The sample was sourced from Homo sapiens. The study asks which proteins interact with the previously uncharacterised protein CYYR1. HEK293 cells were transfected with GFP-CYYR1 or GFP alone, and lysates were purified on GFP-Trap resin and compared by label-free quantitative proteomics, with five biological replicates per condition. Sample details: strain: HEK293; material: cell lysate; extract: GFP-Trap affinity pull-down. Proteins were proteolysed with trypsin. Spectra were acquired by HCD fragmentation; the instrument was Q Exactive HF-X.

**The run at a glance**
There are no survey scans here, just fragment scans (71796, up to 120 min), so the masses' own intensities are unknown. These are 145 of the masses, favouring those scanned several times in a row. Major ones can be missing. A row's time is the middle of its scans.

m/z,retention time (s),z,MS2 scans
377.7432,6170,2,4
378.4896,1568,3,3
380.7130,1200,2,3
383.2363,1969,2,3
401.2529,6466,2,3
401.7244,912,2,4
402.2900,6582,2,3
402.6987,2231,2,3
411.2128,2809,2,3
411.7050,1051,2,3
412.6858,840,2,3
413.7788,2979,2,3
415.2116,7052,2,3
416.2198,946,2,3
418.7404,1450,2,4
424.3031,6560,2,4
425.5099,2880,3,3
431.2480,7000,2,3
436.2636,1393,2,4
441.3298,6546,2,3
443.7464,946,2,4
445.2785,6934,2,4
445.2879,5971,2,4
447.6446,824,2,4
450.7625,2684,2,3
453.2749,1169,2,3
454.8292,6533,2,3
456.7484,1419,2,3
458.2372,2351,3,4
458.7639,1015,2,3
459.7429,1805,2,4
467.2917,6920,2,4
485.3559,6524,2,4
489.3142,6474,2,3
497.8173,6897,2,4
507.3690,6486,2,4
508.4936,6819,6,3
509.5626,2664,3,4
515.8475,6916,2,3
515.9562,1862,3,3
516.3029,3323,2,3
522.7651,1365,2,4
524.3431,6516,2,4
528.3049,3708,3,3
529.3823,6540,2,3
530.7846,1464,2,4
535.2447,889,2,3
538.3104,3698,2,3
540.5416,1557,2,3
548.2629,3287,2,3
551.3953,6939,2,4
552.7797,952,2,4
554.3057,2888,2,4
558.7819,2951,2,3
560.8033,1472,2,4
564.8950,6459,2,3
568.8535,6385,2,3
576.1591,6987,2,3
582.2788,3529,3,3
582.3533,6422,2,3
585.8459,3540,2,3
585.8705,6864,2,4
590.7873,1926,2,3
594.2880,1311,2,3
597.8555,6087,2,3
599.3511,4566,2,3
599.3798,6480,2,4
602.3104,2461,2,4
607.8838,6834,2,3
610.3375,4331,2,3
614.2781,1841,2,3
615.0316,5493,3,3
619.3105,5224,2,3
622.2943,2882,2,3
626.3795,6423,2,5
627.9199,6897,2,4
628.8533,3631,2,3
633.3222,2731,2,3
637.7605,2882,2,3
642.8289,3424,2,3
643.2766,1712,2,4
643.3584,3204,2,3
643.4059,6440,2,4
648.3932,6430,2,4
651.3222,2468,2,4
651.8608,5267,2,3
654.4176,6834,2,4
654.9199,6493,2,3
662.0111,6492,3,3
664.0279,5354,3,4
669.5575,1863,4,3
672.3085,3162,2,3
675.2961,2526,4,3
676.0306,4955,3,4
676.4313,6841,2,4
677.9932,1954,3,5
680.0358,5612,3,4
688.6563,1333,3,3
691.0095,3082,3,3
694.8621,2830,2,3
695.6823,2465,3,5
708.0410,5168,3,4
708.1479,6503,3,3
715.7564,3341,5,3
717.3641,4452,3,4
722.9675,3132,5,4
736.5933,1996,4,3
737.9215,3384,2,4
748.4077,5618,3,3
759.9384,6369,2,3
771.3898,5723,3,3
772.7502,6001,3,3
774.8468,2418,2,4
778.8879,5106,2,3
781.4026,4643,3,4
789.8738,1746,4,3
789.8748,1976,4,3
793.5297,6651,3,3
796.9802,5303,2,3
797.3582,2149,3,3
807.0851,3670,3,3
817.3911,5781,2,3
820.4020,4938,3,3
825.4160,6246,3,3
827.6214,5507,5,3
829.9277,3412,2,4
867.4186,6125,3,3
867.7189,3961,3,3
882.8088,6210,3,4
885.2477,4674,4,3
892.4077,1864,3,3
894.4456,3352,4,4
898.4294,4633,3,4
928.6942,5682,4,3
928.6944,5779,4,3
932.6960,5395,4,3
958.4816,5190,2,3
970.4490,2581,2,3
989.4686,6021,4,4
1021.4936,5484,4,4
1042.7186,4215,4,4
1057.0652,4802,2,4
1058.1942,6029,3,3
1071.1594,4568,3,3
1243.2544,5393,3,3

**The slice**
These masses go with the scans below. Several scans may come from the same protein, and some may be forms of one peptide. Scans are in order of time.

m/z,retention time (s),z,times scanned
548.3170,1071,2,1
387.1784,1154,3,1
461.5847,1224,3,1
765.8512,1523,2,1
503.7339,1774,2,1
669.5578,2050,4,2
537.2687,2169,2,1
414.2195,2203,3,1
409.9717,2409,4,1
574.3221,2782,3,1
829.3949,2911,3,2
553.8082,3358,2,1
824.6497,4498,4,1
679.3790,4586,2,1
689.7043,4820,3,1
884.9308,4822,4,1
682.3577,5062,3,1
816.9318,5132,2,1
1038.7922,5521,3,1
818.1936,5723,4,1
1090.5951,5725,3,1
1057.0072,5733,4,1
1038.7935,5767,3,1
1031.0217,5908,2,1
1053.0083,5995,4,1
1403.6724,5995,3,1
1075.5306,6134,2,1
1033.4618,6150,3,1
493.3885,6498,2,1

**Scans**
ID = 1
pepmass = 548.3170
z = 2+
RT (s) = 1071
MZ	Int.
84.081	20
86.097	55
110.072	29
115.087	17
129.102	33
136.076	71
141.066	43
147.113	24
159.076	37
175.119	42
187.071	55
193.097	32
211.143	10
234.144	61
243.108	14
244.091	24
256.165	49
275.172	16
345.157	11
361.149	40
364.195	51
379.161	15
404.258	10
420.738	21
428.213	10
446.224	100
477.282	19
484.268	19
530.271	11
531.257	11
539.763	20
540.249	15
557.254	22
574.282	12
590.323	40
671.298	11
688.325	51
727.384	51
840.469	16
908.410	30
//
Match: AALLHGETRK
Assignment confidence: 99%
Fragment matches:
147.11  y1 +K
404.26  y3 +TR
590.32  y5 +GE
727.38  y6 +H
364.20  y6++
840.47  y7 +L
420.74  y7++
477.28  y8++ +L
256.17  b3 +AAL
129.10  y1-H2O
115.09  a2
84.08  imm(K-NH3)
86.10  imm(L/I)
110.07  imm(H)

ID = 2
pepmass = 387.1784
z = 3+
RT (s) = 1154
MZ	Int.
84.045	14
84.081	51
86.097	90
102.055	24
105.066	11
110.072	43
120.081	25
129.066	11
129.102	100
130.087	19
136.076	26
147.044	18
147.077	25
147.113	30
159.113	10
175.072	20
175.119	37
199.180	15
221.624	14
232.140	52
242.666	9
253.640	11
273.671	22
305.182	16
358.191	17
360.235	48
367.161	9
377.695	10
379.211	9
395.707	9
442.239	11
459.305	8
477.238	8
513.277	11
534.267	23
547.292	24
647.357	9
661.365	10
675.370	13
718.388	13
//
Match: unassigned
Part of the spectrum fits: TREFLAHSAK, charge 3, m/z 387.21; its peaks: y1 147.11, y3 305.18, y4 442.24, y5 513.28, b4 534.27, b6 718.39

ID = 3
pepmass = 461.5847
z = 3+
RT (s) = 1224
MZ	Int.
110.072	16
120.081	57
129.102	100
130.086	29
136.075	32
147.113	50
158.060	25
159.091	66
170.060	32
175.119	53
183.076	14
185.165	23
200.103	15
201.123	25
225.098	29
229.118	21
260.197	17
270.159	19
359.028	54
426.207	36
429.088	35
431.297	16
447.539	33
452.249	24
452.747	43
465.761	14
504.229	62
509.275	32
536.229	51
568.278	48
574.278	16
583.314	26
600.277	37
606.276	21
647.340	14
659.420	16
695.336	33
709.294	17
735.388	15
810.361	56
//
Match: AQQHWGSGVGVKK via the M+1 peak
Assignment confidence: 70%
Could also be: something else, probability 30%
Fragment matches:
147.11  y1 +K
431.30  y4 +GVK
200.10  b2 +AQ
129.10  y1-H2O
130.09  y1-NH3
583.31  y11-NH3++
647.34  y12-NH3++
183.08  b2-NH3
110.07  imm(H)
159.09  imm(W)

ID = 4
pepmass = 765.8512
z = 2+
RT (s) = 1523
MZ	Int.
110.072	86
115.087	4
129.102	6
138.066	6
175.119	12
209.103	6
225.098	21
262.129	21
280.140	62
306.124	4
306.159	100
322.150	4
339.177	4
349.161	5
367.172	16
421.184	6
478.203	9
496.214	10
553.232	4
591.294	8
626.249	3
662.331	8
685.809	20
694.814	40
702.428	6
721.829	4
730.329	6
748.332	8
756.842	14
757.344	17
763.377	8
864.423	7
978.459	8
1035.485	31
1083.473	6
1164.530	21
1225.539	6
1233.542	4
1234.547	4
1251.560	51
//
Match: AAHSEGNTTAGLDMR
Assignment confidence: 99%
Fragment matches:
175.12  y1 +R
306.16  y2 +M
421.18  y3 +D
591.29  y5 +GL
662.33  y6 +A
763.38  y7 +T
864.42  y8 +T
978.46  y9 +N
1035.49  y10 +G
1164.53  y11 +E
1251.56  y12 +S
694.81  y13++ +H
730.33  y14++ +A
280.14  b3 +AAH
367.17  b4 +S
496.21  b5 +E
553.23  b6 +G
1225.54  b13
1233.54  y12-H2O
685.81  y13-H2O++
262.13  b3-H2O
349.16  b4-H2O
478.20  b5-H2O
115.09  a2
339.18  a4
756.84  precursor-H2O++
757.34  precursor-NH3++
209.10  int(AH)
225.10  int(HS)
110.07  imm(H)
1234.55  y12-H2O isotope

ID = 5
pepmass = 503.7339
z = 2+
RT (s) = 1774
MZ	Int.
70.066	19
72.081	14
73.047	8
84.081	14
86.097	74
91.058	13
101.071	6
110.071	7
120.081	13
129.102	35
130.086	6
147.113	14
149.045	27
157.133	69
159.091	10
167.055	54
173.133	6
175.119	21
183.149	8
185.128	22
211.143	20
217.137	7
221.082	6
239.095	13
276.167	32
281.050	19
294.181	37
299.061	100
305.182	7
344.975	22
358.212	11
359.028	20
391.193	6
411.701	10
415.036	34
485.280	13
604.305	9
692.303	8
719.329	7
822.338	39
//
Match: ALCDNVDTR
Assignment confidence: 99%
Fragment matches:
175.12  y1 +R
276.17  y2 +T
391.19  y3 +D
604.31  y5 +NV
719.33  y6 +D
822.34  y7 +C
185.13  b2 +AL
157.13  a2
72.08  imm(V)
86.10  imm(L/I)

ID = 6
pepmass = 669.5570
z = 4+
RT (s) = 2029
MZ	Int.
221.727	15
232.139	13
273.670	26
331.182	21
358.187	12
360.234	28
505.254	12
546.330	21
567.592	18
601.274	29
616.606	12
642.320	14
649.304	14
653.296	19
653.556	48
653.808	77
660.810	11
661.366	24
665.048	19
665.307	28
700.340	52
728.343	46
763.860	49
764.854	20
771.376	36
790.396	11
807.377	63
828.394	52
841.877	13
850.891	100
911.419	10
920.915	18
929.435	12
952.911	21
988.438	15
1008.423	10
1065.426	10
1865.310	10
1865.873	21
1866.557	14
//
Match: no peptide assigned

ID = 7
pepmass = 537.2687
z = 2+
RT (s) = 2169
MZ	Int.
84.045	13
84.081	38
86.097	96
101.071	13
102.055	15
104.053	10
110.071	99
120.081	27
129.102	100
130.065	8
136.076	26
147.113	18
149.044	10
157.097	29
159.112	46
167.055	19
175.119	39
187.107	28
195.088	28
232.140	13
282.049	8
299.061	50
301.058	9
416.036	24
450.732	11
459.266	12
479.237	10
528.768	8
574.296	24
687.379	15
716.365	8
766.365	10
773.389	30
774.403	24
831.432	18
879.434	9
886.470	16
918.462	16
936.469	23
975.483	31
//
Match: HGINCFINR
Assignment confidence: 98%
Fragment matches:
175.12  y1 +R
766.37  y6
936.47  y8 +GI
195.09  b2 +HG
86.10  imm(L/I)
110.07  imm(H)
120.08  imm(F)
Apparently also in the isolation window: VGSGSLDNLGR, charge 2, m/z 537.78; its peaks: b2 157.10, y2 232.14, y4 459.27, y5 574.30, y6 687.38, y7 774.40, y8 831.43, y9 918.46, y10 975.48

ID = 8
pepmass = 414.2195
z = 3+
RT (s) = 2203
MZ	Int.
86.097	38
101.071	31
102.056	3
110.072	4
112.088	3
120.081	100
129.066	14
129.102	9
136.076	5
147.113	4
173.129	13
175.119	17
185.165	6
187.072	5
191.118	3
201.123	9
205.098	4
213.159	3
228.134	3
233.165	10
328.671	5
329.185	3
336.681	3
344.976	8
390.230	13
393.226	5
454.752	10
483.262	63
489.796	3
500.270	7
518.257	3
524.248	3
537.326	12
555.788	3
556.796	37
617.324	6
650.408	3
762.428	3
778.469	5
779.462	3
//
Match: GAFGEATLYRR
Assignment confidence: 99%
Fragment matches:
175.12  y1 +R
390.23  y6++
454.75  y7++ +E
483.26  y8++ +G
556.80  y9++ +F
129.07  b2 +GA
762.43  y6-NH3
101.07  a2
187.07  int(GE)
205.10  int(FG)
86.10  imm(L/I)
102.06  imm(E)
112.09  imm(R-NH3)
120.08  imm(F)
136.08  imm(Y)

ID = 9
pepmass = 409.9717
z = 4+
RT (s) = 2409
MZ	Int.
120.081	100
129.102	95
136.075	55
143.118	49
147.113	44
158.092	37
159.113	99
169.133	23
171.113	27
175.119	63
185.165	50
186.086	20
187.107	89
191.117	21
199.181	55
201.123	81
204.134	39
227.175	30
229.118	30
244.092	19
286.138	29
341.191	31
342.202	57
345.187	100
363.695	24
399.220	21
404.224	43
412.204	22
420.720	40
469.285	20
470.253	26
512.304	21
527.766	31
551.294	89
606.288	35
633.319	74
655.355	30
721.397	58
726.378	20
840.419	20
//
Match: LLDLGADVNAADKHGK
Assignment confidence: 99%
Fragment matches:
147.11  y1 +K
204.13  y2 +G
341.19  y3 +H
469.29  y4 +K
655.36  y6 +AD
726.38  y7 +A
363.70  y7++
840.42  y8 +N
420.72  y8++
470.25  y9++ +V
527.77  y10++ +D
227.18  b2 +LL
342.20  b3 +D
512.30  b5 +LG
129.10  y1-H2O
187.11  y2-NH3
412.20  y8-NH3++
199.18  a2
244.09  int(GAD)
286.14  int(DLG)
399.22  int(LDLG)

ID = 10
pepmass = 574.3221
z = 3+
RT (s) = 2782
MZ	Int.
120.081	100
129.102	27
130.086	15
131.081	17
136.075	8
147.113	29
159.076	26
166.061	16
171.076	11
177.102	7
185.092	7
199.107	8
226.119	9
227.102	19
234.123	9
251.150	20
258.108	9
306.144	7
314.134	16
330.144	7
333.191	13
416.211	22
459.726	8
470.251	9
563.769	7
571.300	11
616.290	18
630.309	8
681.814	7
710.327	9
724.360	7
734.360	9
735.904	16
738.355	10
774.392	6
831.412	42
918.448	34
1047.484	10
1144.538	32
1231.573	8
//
Match: IHPQTIIAGWREATK
Assignment confidence: 60%
Could also be: something else, probability 40%
Fragment matches:
147.11  y1 +K
735.90  y13++
251.15  b2 +IH
129.10  y1-H2O
130.09  y1-NH3

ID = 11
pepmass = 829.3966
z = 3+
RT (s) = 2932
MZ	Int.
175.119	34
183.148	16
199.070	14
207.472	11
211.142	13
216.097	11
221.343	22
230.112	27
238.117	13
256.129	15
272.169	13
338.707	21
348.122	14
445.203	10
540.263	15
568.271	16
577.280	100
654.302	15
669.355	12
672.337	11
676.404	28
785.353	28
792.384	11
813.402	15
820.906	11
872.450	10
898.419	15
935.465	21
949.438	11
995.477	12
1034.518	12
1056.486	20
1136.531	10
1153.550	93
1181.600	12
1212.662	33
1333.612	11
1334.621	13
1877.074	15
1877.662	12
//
Match: IPYQSPVSSSESAPGTIMNGHGGGR
Assignment confidence: 90%
Fragment matches:
175.12  y1 +R
540.26  y6
654.30  y7 +N
785.35  y8 +M
898.42  y9 +I
1056.49  y11 +GT
1153.55  y12 +P
577.28  y12++
949.44  y20++
211.14  b2 +IP
872.45  b8
1333.61  b13
1136.53  y12-NH3
568.27  y12-H2O++
183.15  a2
216.10  int(QS)
238.12  int(SAP-H2O)
256.13  int(SAP)
1334.62  b13 isotope

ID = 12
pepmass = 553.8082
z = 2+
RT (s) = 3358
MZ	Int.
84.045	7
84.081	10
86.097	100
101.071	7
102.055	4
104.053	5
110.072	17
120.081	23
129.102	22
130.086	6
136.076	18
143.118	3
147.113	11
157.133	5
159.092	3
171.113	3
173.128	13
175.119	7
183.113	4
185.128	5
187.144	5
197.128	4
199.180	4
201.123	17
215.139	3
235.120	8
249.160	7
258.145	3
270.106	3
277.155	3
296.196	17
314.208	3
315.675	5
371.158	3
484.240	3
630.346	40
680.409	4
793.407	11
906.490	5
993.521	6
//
Match: LSLYPGDTIK
Assignment confidence: 99%
Fragment matches:
147.11  y1 +K
630.35  y6
315.68  y6++
793.41  y7 +Y
906.49  y8 +L
993.52  y9 +S
201.12  b2 +LS
314.21  b3 +L
129.10  y1-H2O
130.09  y1-NH3
258.15  y5-H2O++
183.11  b2-H2O
296.20  b3-H2O
173.13  a2
187.14  int(TI-CO)
197.13  int(TI-H2O)
215.14  int(TI)
249.16  int(LY-CO)
270.11  int(PGD)
277.16  int(LY)
371.16  int(PGDT)
484.24  int(PGDTI)
84.08  imm(K-NH3)
86.10  imm(L/I)
136.08  imm(Y)

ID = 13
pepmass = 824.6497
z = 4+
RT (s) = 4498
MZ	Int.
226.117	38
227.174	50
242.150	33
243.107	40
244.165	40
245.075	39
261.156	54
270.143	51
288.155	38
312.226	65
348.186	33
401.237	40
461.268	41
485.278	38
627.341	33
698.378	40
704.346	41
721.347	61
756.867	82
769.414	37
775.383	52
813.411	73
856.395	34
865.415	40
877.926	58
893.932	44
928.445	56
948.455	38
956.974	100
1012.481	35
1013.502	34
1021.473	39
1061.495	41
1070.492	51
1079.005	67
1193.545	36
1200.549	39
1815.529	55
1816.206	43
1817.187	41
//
Match: LVVWEAAQNGADEGTELASNTHNIAQDLSNK
Assignment confidence: 99%
Fragment matches:
261.16  y2 +NK
348.19  y3 +S
461.27  y4 +L
704.35  y6 +QD
775.38  y7 +A
721.35  y13++
756.87  y14++ +A
813.41  y15++ +L
877.93  y16++ +E
928.45  y17++ +T
956.97  y18++ +G
1021.47  y19++ +E
1079.01  y20++ +D
1061.50  y30+++
312.23  b3 +LVV
627.34  b5 +WE
698.38  b6 +A
769.41  b7 +A
948.46  y18-NH3++
1012.48  y19-H2O++
1070.49  y20-NH3++
243.11  int(QN)
245.08  int(DE)

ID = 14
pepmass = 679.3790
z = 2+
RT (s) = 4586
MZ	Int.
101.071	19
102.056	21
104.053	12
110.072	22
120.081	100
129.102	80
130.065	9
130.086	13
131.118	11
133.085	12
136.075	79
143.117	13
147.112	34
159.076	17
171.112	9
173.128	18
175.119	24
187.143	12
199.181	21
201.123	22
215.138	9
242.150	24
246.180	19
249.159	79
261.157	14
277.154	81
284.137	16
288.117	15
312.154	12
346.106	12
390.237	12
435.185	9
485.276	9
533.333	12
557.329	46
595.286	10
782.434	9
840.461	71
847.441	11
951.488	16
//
Match: LYLQPWPVDVK
Assignment confidence: 99%
Fragment matches:
147.11  y1 +K
246.18  y2 +V
557.33  y5 +PVD
840.46  y7 +PW
277.15  b2 +LY
390.24  b3 +L
129.10  y1-H2O
130.09  y1-NH3
951.49  y8-NH3
249.16  a2
242.15  int(LQ)
284.14  int(PW)
312.15  int(PVD)
595.29  int(PWPVD)
101.07  imm(Q)
136.08  imm(Y)

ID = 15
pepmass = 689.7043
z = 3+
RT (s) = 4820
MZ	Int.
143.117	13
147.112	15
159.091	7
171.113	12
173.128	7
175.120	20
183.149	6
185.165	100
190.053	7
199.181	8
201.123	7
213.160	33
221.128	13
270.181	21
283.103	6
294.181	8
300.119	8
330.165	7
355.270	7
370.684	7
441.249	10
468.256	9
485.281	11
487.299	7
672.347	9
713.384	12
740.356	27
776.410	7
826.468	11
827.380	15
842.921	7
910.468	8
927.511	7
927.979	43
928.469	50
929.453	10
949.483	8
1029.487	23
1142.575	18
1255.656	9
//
Match: VIGLEGDKILTTSPSDFFK
Assignment confidence: 99%
Fragment matches:
147.11  y1 +K
294.18  y2 +F
441.25  y3 +F
221.13  y3++
740.36  y6 +PSD
370.68  y6++
1029.49  y9 +TTS
1142.58  y10 +L
1255.66  y11 +I
842.92  y15++
927.98  y17++ +GL
213.16  b2 +VI
270.18  b3 +G
185.17  a2
143.12  int(IG-CO)
171.11  int(IG)
300.12  int(PSD)
355.27  int(KIL)

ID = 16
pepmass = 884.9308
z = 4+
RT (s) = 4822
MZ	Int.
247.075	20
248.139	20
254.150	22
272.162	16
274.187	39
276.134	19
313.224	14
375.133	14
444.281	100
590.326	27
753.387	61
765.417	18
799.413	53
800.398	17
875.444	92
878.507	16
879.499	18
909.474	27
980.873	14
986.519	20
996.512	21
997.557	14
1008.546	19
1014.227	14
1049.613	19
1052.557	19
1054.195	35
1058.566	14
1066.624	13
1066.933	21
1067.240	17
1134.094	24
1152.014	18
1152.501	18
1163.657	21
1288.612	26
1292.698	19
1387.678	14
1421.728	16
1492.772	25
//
Match: AAHSEGNTTAGLDMREGTIGDM(+15.99)AILGITESFQVK
Assignment confidence: 30%
Could also be: AAHSEGNTTAGLDM(+15.99)REGTIGDMAILGITESFQVK, probability 30%; something else, probability 40%
Fragment matches (top candidate):
1008.55  y9
1152.01  b23++
590.33  y5-H2O
Apparently also in the isolation window: GLPLVDDGGWNTVPISK, charge 2, m/z 884.46; its peaks: y4 444.28, y10 1058.57, y12 1288.61, y13 1387.68

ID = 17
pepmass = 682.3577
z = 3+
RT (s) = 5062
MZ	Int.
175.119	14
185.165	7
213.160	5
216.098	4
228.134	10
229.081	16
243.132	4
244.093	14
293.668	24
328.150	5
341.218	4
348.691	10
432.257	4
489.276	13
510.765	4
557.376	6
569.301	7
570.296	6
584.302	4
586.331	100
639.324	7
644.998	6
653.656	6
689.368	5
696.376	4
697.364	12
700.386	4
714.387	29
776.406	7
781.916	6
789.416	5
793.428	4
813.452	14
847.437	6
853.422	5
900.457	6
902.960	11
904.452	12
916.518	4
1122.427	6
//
Match: SKEELIAELQDCEGLIVR
Assignment confidence: 90%
Fragment matches:
175.12  y1 +R
557.38  y5
904.45  y8 +DCE
700.39  b6
900.46  b8 +AE
328.15  b3-NH3

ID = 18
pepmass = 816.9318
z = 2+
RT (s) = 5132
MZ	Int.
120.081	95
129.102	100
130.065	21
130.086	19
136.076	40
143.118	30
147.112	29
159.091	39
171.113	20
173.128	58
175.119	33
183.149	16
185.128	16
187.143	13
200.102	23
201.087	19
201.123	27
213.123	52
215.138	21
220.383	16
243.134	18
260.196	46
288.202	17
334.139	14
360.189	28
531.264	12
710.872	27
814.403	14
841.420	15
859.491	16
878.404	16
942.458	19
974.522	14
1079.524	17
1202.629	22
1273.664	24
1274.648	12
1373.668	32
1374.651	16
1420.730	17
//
Match: (+42.01)-AVFADLDLRAGSDLK
Assignment confidence: 99%
Fragment matches:
147.11  y1 +K
260.20  y2 +L
859.49  y8
974.52  y9 +D
1202.63  y11 +DL
1273.66  y12 +A
1420.73  y13 +F
710.87  y13++
213.12  b2 +(+42.01)-AV
360.19  b3 +F
1373.67  b13
129.10  y1-H2O
130.09  y1-NH3
185.13  a2
334.14  int(FAD)
120.08  imm(F)

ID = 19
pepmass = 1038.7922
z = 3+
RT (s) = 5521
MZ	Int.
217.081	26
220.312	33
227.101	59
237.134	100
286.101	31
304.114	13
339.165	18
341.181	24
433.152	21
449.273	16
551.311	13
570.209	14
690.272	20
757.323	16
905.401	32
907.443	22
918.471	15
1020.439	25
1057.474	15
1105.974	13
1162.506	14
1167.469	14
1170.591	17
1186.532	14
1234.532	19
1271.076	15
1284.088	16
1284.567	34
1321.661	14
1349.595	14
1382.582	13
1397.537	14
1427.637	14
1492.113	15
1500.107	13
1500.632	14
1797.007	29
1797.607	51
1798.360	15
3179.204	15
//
Match: HVPNNEDVDM(+15.99)TELGDLFMHLSGVESSEP
Assignment confidence: 90%
Fragment matches:
237.13  b2 +HV
905.40  b8
1020.44  b9 +D
1167.47  b10 +M(+15.99)
1397.54  b12 +TE
1105.97  b19++
1162.51  b20++ +L
1234.53  b22++ +SG
1284.09  b23++ +V
227.10  y2-H2O
1382.58  y25-NH3++
690.27  b12-H2O++
286.10  int(ESS-H2O)
304.11  int(ESS)
433.15  int(ESSE)

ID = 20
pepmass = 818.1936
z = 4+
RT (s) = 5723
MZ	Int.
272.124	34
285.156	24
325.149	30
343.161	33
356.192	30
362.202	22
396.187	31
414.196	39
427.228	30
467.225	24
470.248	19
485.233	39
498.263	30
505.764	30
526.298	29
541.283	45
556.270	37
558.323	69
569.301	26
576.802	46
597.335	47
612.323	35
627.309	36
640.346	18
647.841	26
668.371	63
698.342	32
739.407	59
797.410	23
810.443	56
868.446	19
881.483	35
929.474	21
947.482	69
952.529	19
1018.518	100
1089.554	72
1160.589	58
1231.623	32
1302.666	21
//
Match: IIRGPEDQTVLLVTVPDFSATQTACLVNLR
Assignment confidence: 60%
Could also be: something else, probability 40%
Fragment matches:
1302.67  y24++
505.76  b9++
Apparently also in the isolation window: EAAAAAAAAVAAAAAAAAAAEPYPVSGAK, charge 3, m/z 818.76; its peaks: b3 272.12, b4 343.16, y4 362.20, b5 414.20, b6 485.23, b7 556.27, y6 558.32, b8 627.31, b9 698.34, b10 797.41, y9 947.48, y10 1018.52, y11 1089.55, y12 1160.59

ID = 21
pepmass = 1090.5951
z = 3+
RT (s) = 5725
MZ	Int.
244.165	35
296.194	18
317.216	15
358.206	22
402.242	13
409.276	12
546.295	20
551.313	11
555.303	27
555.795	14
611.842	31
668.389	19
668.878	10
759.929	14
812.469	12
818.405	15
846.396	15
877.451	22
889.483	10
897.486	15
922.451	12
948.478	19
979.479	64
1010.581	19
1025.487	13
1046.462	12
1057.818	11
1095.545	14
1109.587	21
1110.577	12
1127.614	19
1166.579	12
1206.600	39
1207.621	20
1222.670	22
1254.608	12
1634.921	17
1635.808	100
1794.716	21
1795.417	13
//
Match: IIRGPEDQTVLLVTVPDFSATQTACLVNLR
Assignment confidence: 60%
Could also be: something else, probability 40%
Fragment matches:
402.24  y3 +NLR
889.48  y8
1635.81  y15
818.41  y15++
1109.59  b10
555.30  b10++
1222.67  b11 +L
611.84  b11++
668.39  b12++ +L
1634.92  b15 +VTV
546.30  b10-H2O++
759.93  b14-NH3++
Apparently also in the isolation window: TASIKPEVALLDTQDMENM(+15.99)SDDDGWEFVNLGDQQSFGIK, charge 4, m/z 1090.75; its peaks: y3 317.22, y5 551.31, y8 922.45, y9 979.48, b10 1010.58, y11 1206.60

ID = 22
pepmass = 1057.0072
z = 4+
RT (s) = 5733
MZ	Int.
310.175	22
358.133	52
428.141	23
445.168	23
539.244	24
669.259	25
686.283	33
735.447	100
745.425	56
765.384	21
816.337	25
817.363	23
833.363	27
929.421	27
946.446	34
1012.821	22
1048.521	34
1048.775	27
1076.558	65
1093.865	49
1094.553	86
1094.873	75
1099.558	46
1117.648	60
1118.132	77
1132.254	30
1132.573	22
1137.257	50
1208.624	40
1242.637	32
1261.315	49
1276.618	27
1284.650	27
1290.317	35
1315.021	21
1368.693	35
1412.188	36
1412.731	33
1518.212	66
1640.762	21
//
Match: ELENAEFIPM(+15.99)PDSPSPLSAAFSESEKDTLPYEELQGLK
Assignment confidence: 60%
Could also be: something else, probability 40%
Fragment matches:
1076.56  y9
1276.62  y23++
1368.69  y25++ +PS
1412.19  y26++ +S
1518.21  y28++ +PD
1093.87  y30+++ +PM(+15.99)
686.28  b6
833.36  b7 +F
946.45  b8 +I
1048.52  y18-NH3++
539.24  b5-H2O
669.26  b6-NH3
816.34  b7-NH3
929.42  b8-NH3

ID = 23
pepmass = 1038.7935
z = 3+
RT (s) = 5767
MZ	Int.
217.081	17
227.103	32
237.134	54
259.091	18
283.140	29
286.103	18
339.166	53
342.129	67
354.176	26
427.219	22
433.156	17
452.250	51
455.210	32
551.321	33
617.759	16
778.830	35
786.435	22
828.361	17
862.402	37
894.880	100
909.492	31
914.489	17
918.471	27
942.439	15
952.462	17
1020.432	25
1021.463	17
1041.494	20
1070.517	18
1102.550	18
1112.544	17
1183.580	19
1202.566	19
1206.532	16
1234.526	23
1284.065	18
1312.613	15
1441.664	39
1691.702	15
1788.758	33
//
Match: HVPNNEDVDM(+15.99)TELGDLFMHLSGVESSEP
Assignment confidence: 35%
Could also be: HVPNNEDVDMTELGDLFM(+15.99)HLSGVESSEP, probability 25%; something else, probability 40%
Fragment matches (top candidate):
1041.49  y10
237.13  b2 +HV
1020.43  b9
1234.53  b22++
1284.07  b23++ +V
227.10  y2-H2O

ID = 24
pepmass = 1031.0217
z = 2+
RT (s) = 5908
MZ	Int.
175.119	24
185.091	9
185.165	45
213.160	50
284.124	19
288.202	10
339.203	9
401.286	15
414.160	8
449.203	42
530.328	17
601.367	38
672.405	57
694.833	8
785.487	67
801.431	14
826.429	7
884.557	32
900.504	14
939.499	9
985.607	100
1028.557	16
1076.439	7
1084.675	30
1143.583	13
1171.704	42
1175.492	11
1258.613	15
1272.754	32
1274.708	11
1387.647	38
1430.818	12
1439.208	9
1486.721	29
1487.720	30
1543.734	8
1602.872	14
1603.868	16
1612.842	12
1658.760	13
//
Match: DDEVGDGTTSVTVLAAELLR
Assignment confidence: 99%
Fragment matches:
175.12  y1 +R
288.20  y2 +L
401.29  y3 +L
530.33  y4 +E
601.37  y5 +A
672.41  y6 +A
785.49  y7 +L
884.56  y8 +V
985.61  y9 +T
1084.68  y10 +V
1171.70  y11 +S
1272.75  y12 +T
1430.82  y14 +GT
1602.87  y16 +GD
1076.44  b11
185.17  int(VL-CO)
213.16  int(VL)
1603.87  y16 isotope

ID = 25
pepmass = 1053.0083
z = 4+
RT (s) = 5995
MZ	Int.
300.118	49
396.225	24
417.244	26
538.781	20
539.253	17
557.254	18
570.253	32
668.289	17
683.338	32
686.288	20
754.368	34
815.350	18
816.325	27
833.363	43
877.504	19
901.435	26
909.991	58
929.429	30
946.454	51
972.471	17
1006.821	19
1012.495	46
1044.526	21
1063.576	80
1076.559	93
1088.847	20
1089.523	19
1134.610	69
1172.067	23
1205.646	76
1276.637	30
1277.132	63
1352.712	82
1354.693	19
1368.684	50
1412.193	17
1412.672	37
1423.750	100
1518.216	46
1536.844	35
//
Match: ELENAEFIPMPDSPSPLSAAFSESEKDTLPYEELQGLK
Assignment confidence: 60%
Could also be: something else, probability 40%
Fragment matches:
1076.56  y9
538.78  y9++
1276.64  y23++
1368.68  y25++ +PS
1412.19  y26++ +S
1518.22  y28++ +PD
1012.50  y28+++
557.25  b5
686.29  b6 +E
833.36  b7 +F
946.45  b8 +I
668.29  b6-H2O
815.35  b7-H2O
929.43  b8-NH3
300.12  int(PDS)
1277.13  y23++ isotope
Apparently also in the isolation window: SAEPNALAFAAGETFLVLER, charge 2, m/z 1053.54; its peaks: y3 417.24, b6 570.25, b8 754.37, y7 877.50, b9 901.44, b10 972.47, y9 1063.58, y10 1134.61, y11 1205.65, y12 1352.71, y13 1423.75, y14 1536.84

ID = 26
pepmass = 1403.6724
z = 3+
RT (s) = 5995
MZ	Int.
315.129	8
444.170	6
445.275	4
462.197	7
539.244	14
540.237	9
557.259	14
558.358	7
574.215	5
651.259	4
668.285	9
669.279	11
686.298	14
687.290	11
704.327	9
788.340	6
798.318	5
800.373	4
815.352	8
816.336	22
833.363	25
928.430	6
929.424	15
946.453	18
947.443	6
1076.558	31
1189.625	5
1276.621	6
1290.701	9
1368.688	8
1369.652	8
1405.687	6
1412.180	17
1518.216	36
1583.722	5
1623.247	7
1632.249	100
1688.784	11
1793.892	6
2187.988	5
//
Match: ELENAEFIPMPDSPSPLSAAFSESEKDTLPYEELQGLK
Assignment confidence: 90%
Fragment matches:
445.28  y4
558.36  y5 +L
1076.56  y9
1189.63  y10 +L
1290.70  y11 +T
1405.69  y12 +D
1276.62  y23++
1368.69  y25++ +PS
1412.18  y26++ +S
1518.22  y28++ +PD
1583.72  y29++ +M
1632.25  y30++ +P
557.26  b5
686.30  b6 +E
833.36  b7 +F
946.45  b8 +I
1623.25  y30-H2O++
539.24  b5-H2O
540.24  b5-NH3
668.29  b6-H2O
669.28  b6-NH3
815.35  b7-H2O
816.34  b7-NH3
928.43  b8-H2O
929.42  b8-NH3
1688.78  b31-NH3++
315.13  int(ENA)
444.17  int(ENAE)
462.20  int(NAEF)

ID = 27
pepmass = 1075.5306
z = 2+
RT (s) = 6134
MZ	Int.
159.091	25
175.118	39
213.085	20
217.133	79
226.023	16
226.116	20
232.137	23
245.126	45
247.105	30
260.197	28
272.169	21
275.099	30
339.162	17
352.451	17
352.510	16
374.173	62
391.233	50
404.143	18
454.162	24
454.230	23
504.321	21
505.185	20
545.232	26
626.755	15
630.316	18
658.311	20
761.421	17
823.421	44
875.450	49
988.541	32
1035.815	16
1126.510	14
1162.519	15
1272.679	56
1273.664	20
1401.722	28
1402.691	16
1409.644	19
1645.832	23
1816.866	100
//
Match: (-17.03)-QYETPFEGNLINQEIMLK
Assignment confidence: 99%
Fragment matches:
260.20  y2 +LK
391.23  y3 +M
504.32  y4 +I
761.42  y6 +QE
875.45  y7 +N
988.54  y8 +I
1272.68  y11 +GNL
1401.72  y12 +E
1645.83  y14 +PF
823.42  y14++
275.10  b2 +(-17.03)-QY
404.14  b3 +E
505.19  b4 +T
1162.52  b10
247.11  a2
374.17  int(EIM)
545.23  int(PFEGN)
658.31  int(PFEGNL)

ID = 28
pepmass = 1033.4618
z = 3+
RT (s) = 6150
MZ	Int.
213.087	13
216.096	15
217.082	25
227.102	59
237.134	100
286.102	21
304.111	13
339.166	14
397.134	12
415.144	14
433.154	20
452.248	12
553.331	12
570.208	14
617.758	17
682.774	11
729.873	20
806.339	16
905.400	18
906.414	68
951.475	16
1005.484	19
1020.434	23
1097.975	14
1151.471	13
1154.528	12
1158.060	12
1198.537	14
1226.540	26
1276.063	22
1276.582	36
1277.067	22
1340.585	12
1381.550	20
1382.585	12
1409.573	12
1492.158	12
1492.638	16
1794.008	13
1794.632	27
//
Against scan 19, this peptide measures about 15.99 Da lighter. Shared peaks include that scan's b2, b8 and b9. Shifted by that mass, divided by the ion's charge: scan 19's b10 to 1151.47, b12 to 1381.55, b19++ to 1097.98, b20++ to 1154.53, b22++ to 1226.54.
Match: HVPNNEDVDMTELGDLFMHLSGVESSEP
Assignment confidence: 90%
Fragment matches:
237.13  b2 +HV
806.34  b7
905.40  b8 +V
1020.43  b9 +D
1151.47  b10 +M
1381.55  b12 +TE
1097.98  b19++
1154.53  b20++ +L
1226.54  b22++ +SG
1276.06  b23++ +V
1340.59  b24++ +E
1492.16  b27++ +SSE
227.10  y2-H2O
617.76  b11-H2O++
682.77  b12-NH3++
217.08  int(ES)
286.10  int(ESS-H2O)
304.11  int(ESS)
433.15  int(ESSE)
570.21  int(PNNED)

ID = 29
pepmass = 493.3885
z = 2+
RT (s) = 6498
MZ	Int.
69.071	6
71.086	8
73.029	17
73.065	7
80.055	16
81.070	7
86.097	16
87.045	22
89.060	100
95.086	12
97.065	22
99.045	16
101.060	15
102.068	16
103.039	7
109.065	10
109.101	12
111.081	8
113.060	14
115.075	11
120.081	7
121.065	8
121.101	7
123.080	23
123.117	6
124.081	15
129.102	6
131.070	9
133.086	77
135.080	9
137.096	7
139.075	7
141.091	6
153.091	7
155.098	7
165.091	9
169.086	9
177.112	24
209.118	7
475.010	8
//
Match: no reliable match

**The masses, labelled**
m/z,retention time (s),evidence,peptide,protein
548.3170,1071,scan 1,AALLHGETRK,RPP30
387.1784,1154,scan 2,unknown,-
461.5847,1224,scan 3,AQQHWGSGVGVKK via the M+1 peak (uncertain),"POLD2, if the peptide is right"
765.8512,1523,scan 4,AAHSEGNTTAGLDMR,CCT2
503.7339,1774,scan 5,ALCDNVDTR,CARS1
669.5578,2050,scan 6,unknown,-
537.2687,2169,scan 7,HGINCFINR,CCT2
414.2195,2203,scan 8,GAFGEATLYRR,NEK9
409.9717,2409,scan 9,LLDLGADVNAADKHGK,ASB6
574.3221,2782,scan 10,IHPQTIIAGWREATK (uncertain),"CCT2, if the peptide is right"
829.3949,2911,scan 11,IPYQSPVSSSESAPGTIMNGHGGGR,UBAP2
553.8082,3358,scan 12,LSLYPGDTIK,PTPN13
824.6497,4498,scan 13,LVVWEAAQNGADEGTELASNTHNIAQDLSNK,UBAP2
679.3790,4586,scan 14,LYLQPWPVDVK,ASB6
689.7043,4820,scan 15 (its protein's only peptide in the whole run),VIGLEGDKILTTSPSDFFK,IMMP1L (rests on one peptide)
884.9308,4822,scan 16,AAHSEGNTTAGLDMREGTIGDM(+15.99)AILGITESFQVK (only a guess),"CCT2, if the peptide is right"
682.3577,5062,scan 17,SKEELIAELQDCEGLIVR,PHGDH
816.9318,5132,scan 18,(+42.01)-AVFADLDLRAGSDLK,RPP30
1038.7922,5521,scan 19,HVPNNEDVDM(+15.99)TELGDLFMHLSGVESSEP,MKRN2
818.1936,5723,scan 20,IIRGPEDQTVLLVTVPDFSATQTACLVNLR (uncertain),"POLD2, if the peptide is right"
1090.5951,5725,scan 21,IIRGPEDQTVLLVTVPDFSATQTACLVNLR (uncertain),"POLD2, if the peptide is right"
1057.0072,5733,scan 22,ELENAEFIPM(+15.99)PDSPSPLSAAFSESEKDTLPYEELQGLK (uncertain),"NEK9, if the peptide is right"
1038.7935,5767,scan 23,HVPNNEDVDM(+15.99)TELGDLFMHLSGVESSEP (only a guess),"MKRN2, if the peptide is right"
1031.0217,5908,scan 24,DDEVGDGTTSVTVLAAELLR,CCT2
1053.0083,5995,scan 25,ELENAEFIPMPDSPSPLSAAFSESEKDTLPYEELQGLK (uncertain),"NEK9, if the peptide is right"
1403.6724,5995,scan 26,ELENAEFIPMPDSPSPLSAAFSESEKDTLPYEELQGLK,NEK9
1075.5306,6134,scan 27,(-17.03)-QYETPFEGNLINQEIMLK,PTPN13
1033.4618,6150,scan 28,HVPNNEDVDMTELGDLFMHLSGVESSEP,MKRN2
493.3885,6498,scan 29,unknown,-

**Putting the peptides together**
- Scans 1 and 18: 2 peptides of Ribonuclease P protein subunit p30 (RPP30, P78346). These scans cover residues 2-16 and 227-236 of its 268 residues.
- Scans 4, 7 and 24: 3 peptides of T-complex protein 1 subunit beta (CCT2, P78371). These scans cover residues 92-111, 285-293 and 467-481 of its 535 residues. Scans 10 and 16 may belong here too.
- Scans 8 and 26: 2 peptides of Serine/threonine-protein kinase Nek9 (NEK9, Q8TD19). These scans cover residues 61-71 and 815-852 of its 979 residues. Scans 22 and 25 may belong here too.
- Scans 9 and 14: 2 peptides of Ankyrin repeat and SOCS box protein 6 (ASB6, Q9NWX5). These scans cover residues 157-172 and 385-395 of its 421 residues.
- Scans 11 and 13: 2 peptides of Ubiquitin-associated protein 2 (UBAP2, Q5T6F2). These scans cover residues 212-242 and 626-650 of its 1119 residues.
- Scans 12 and 27: 2 peptides of Tyrosine-protein phosphatase non-receptor type 13 (PTPN13, Q12923). These scans cover residues 464-481 and 501-510 of its 2485 residues.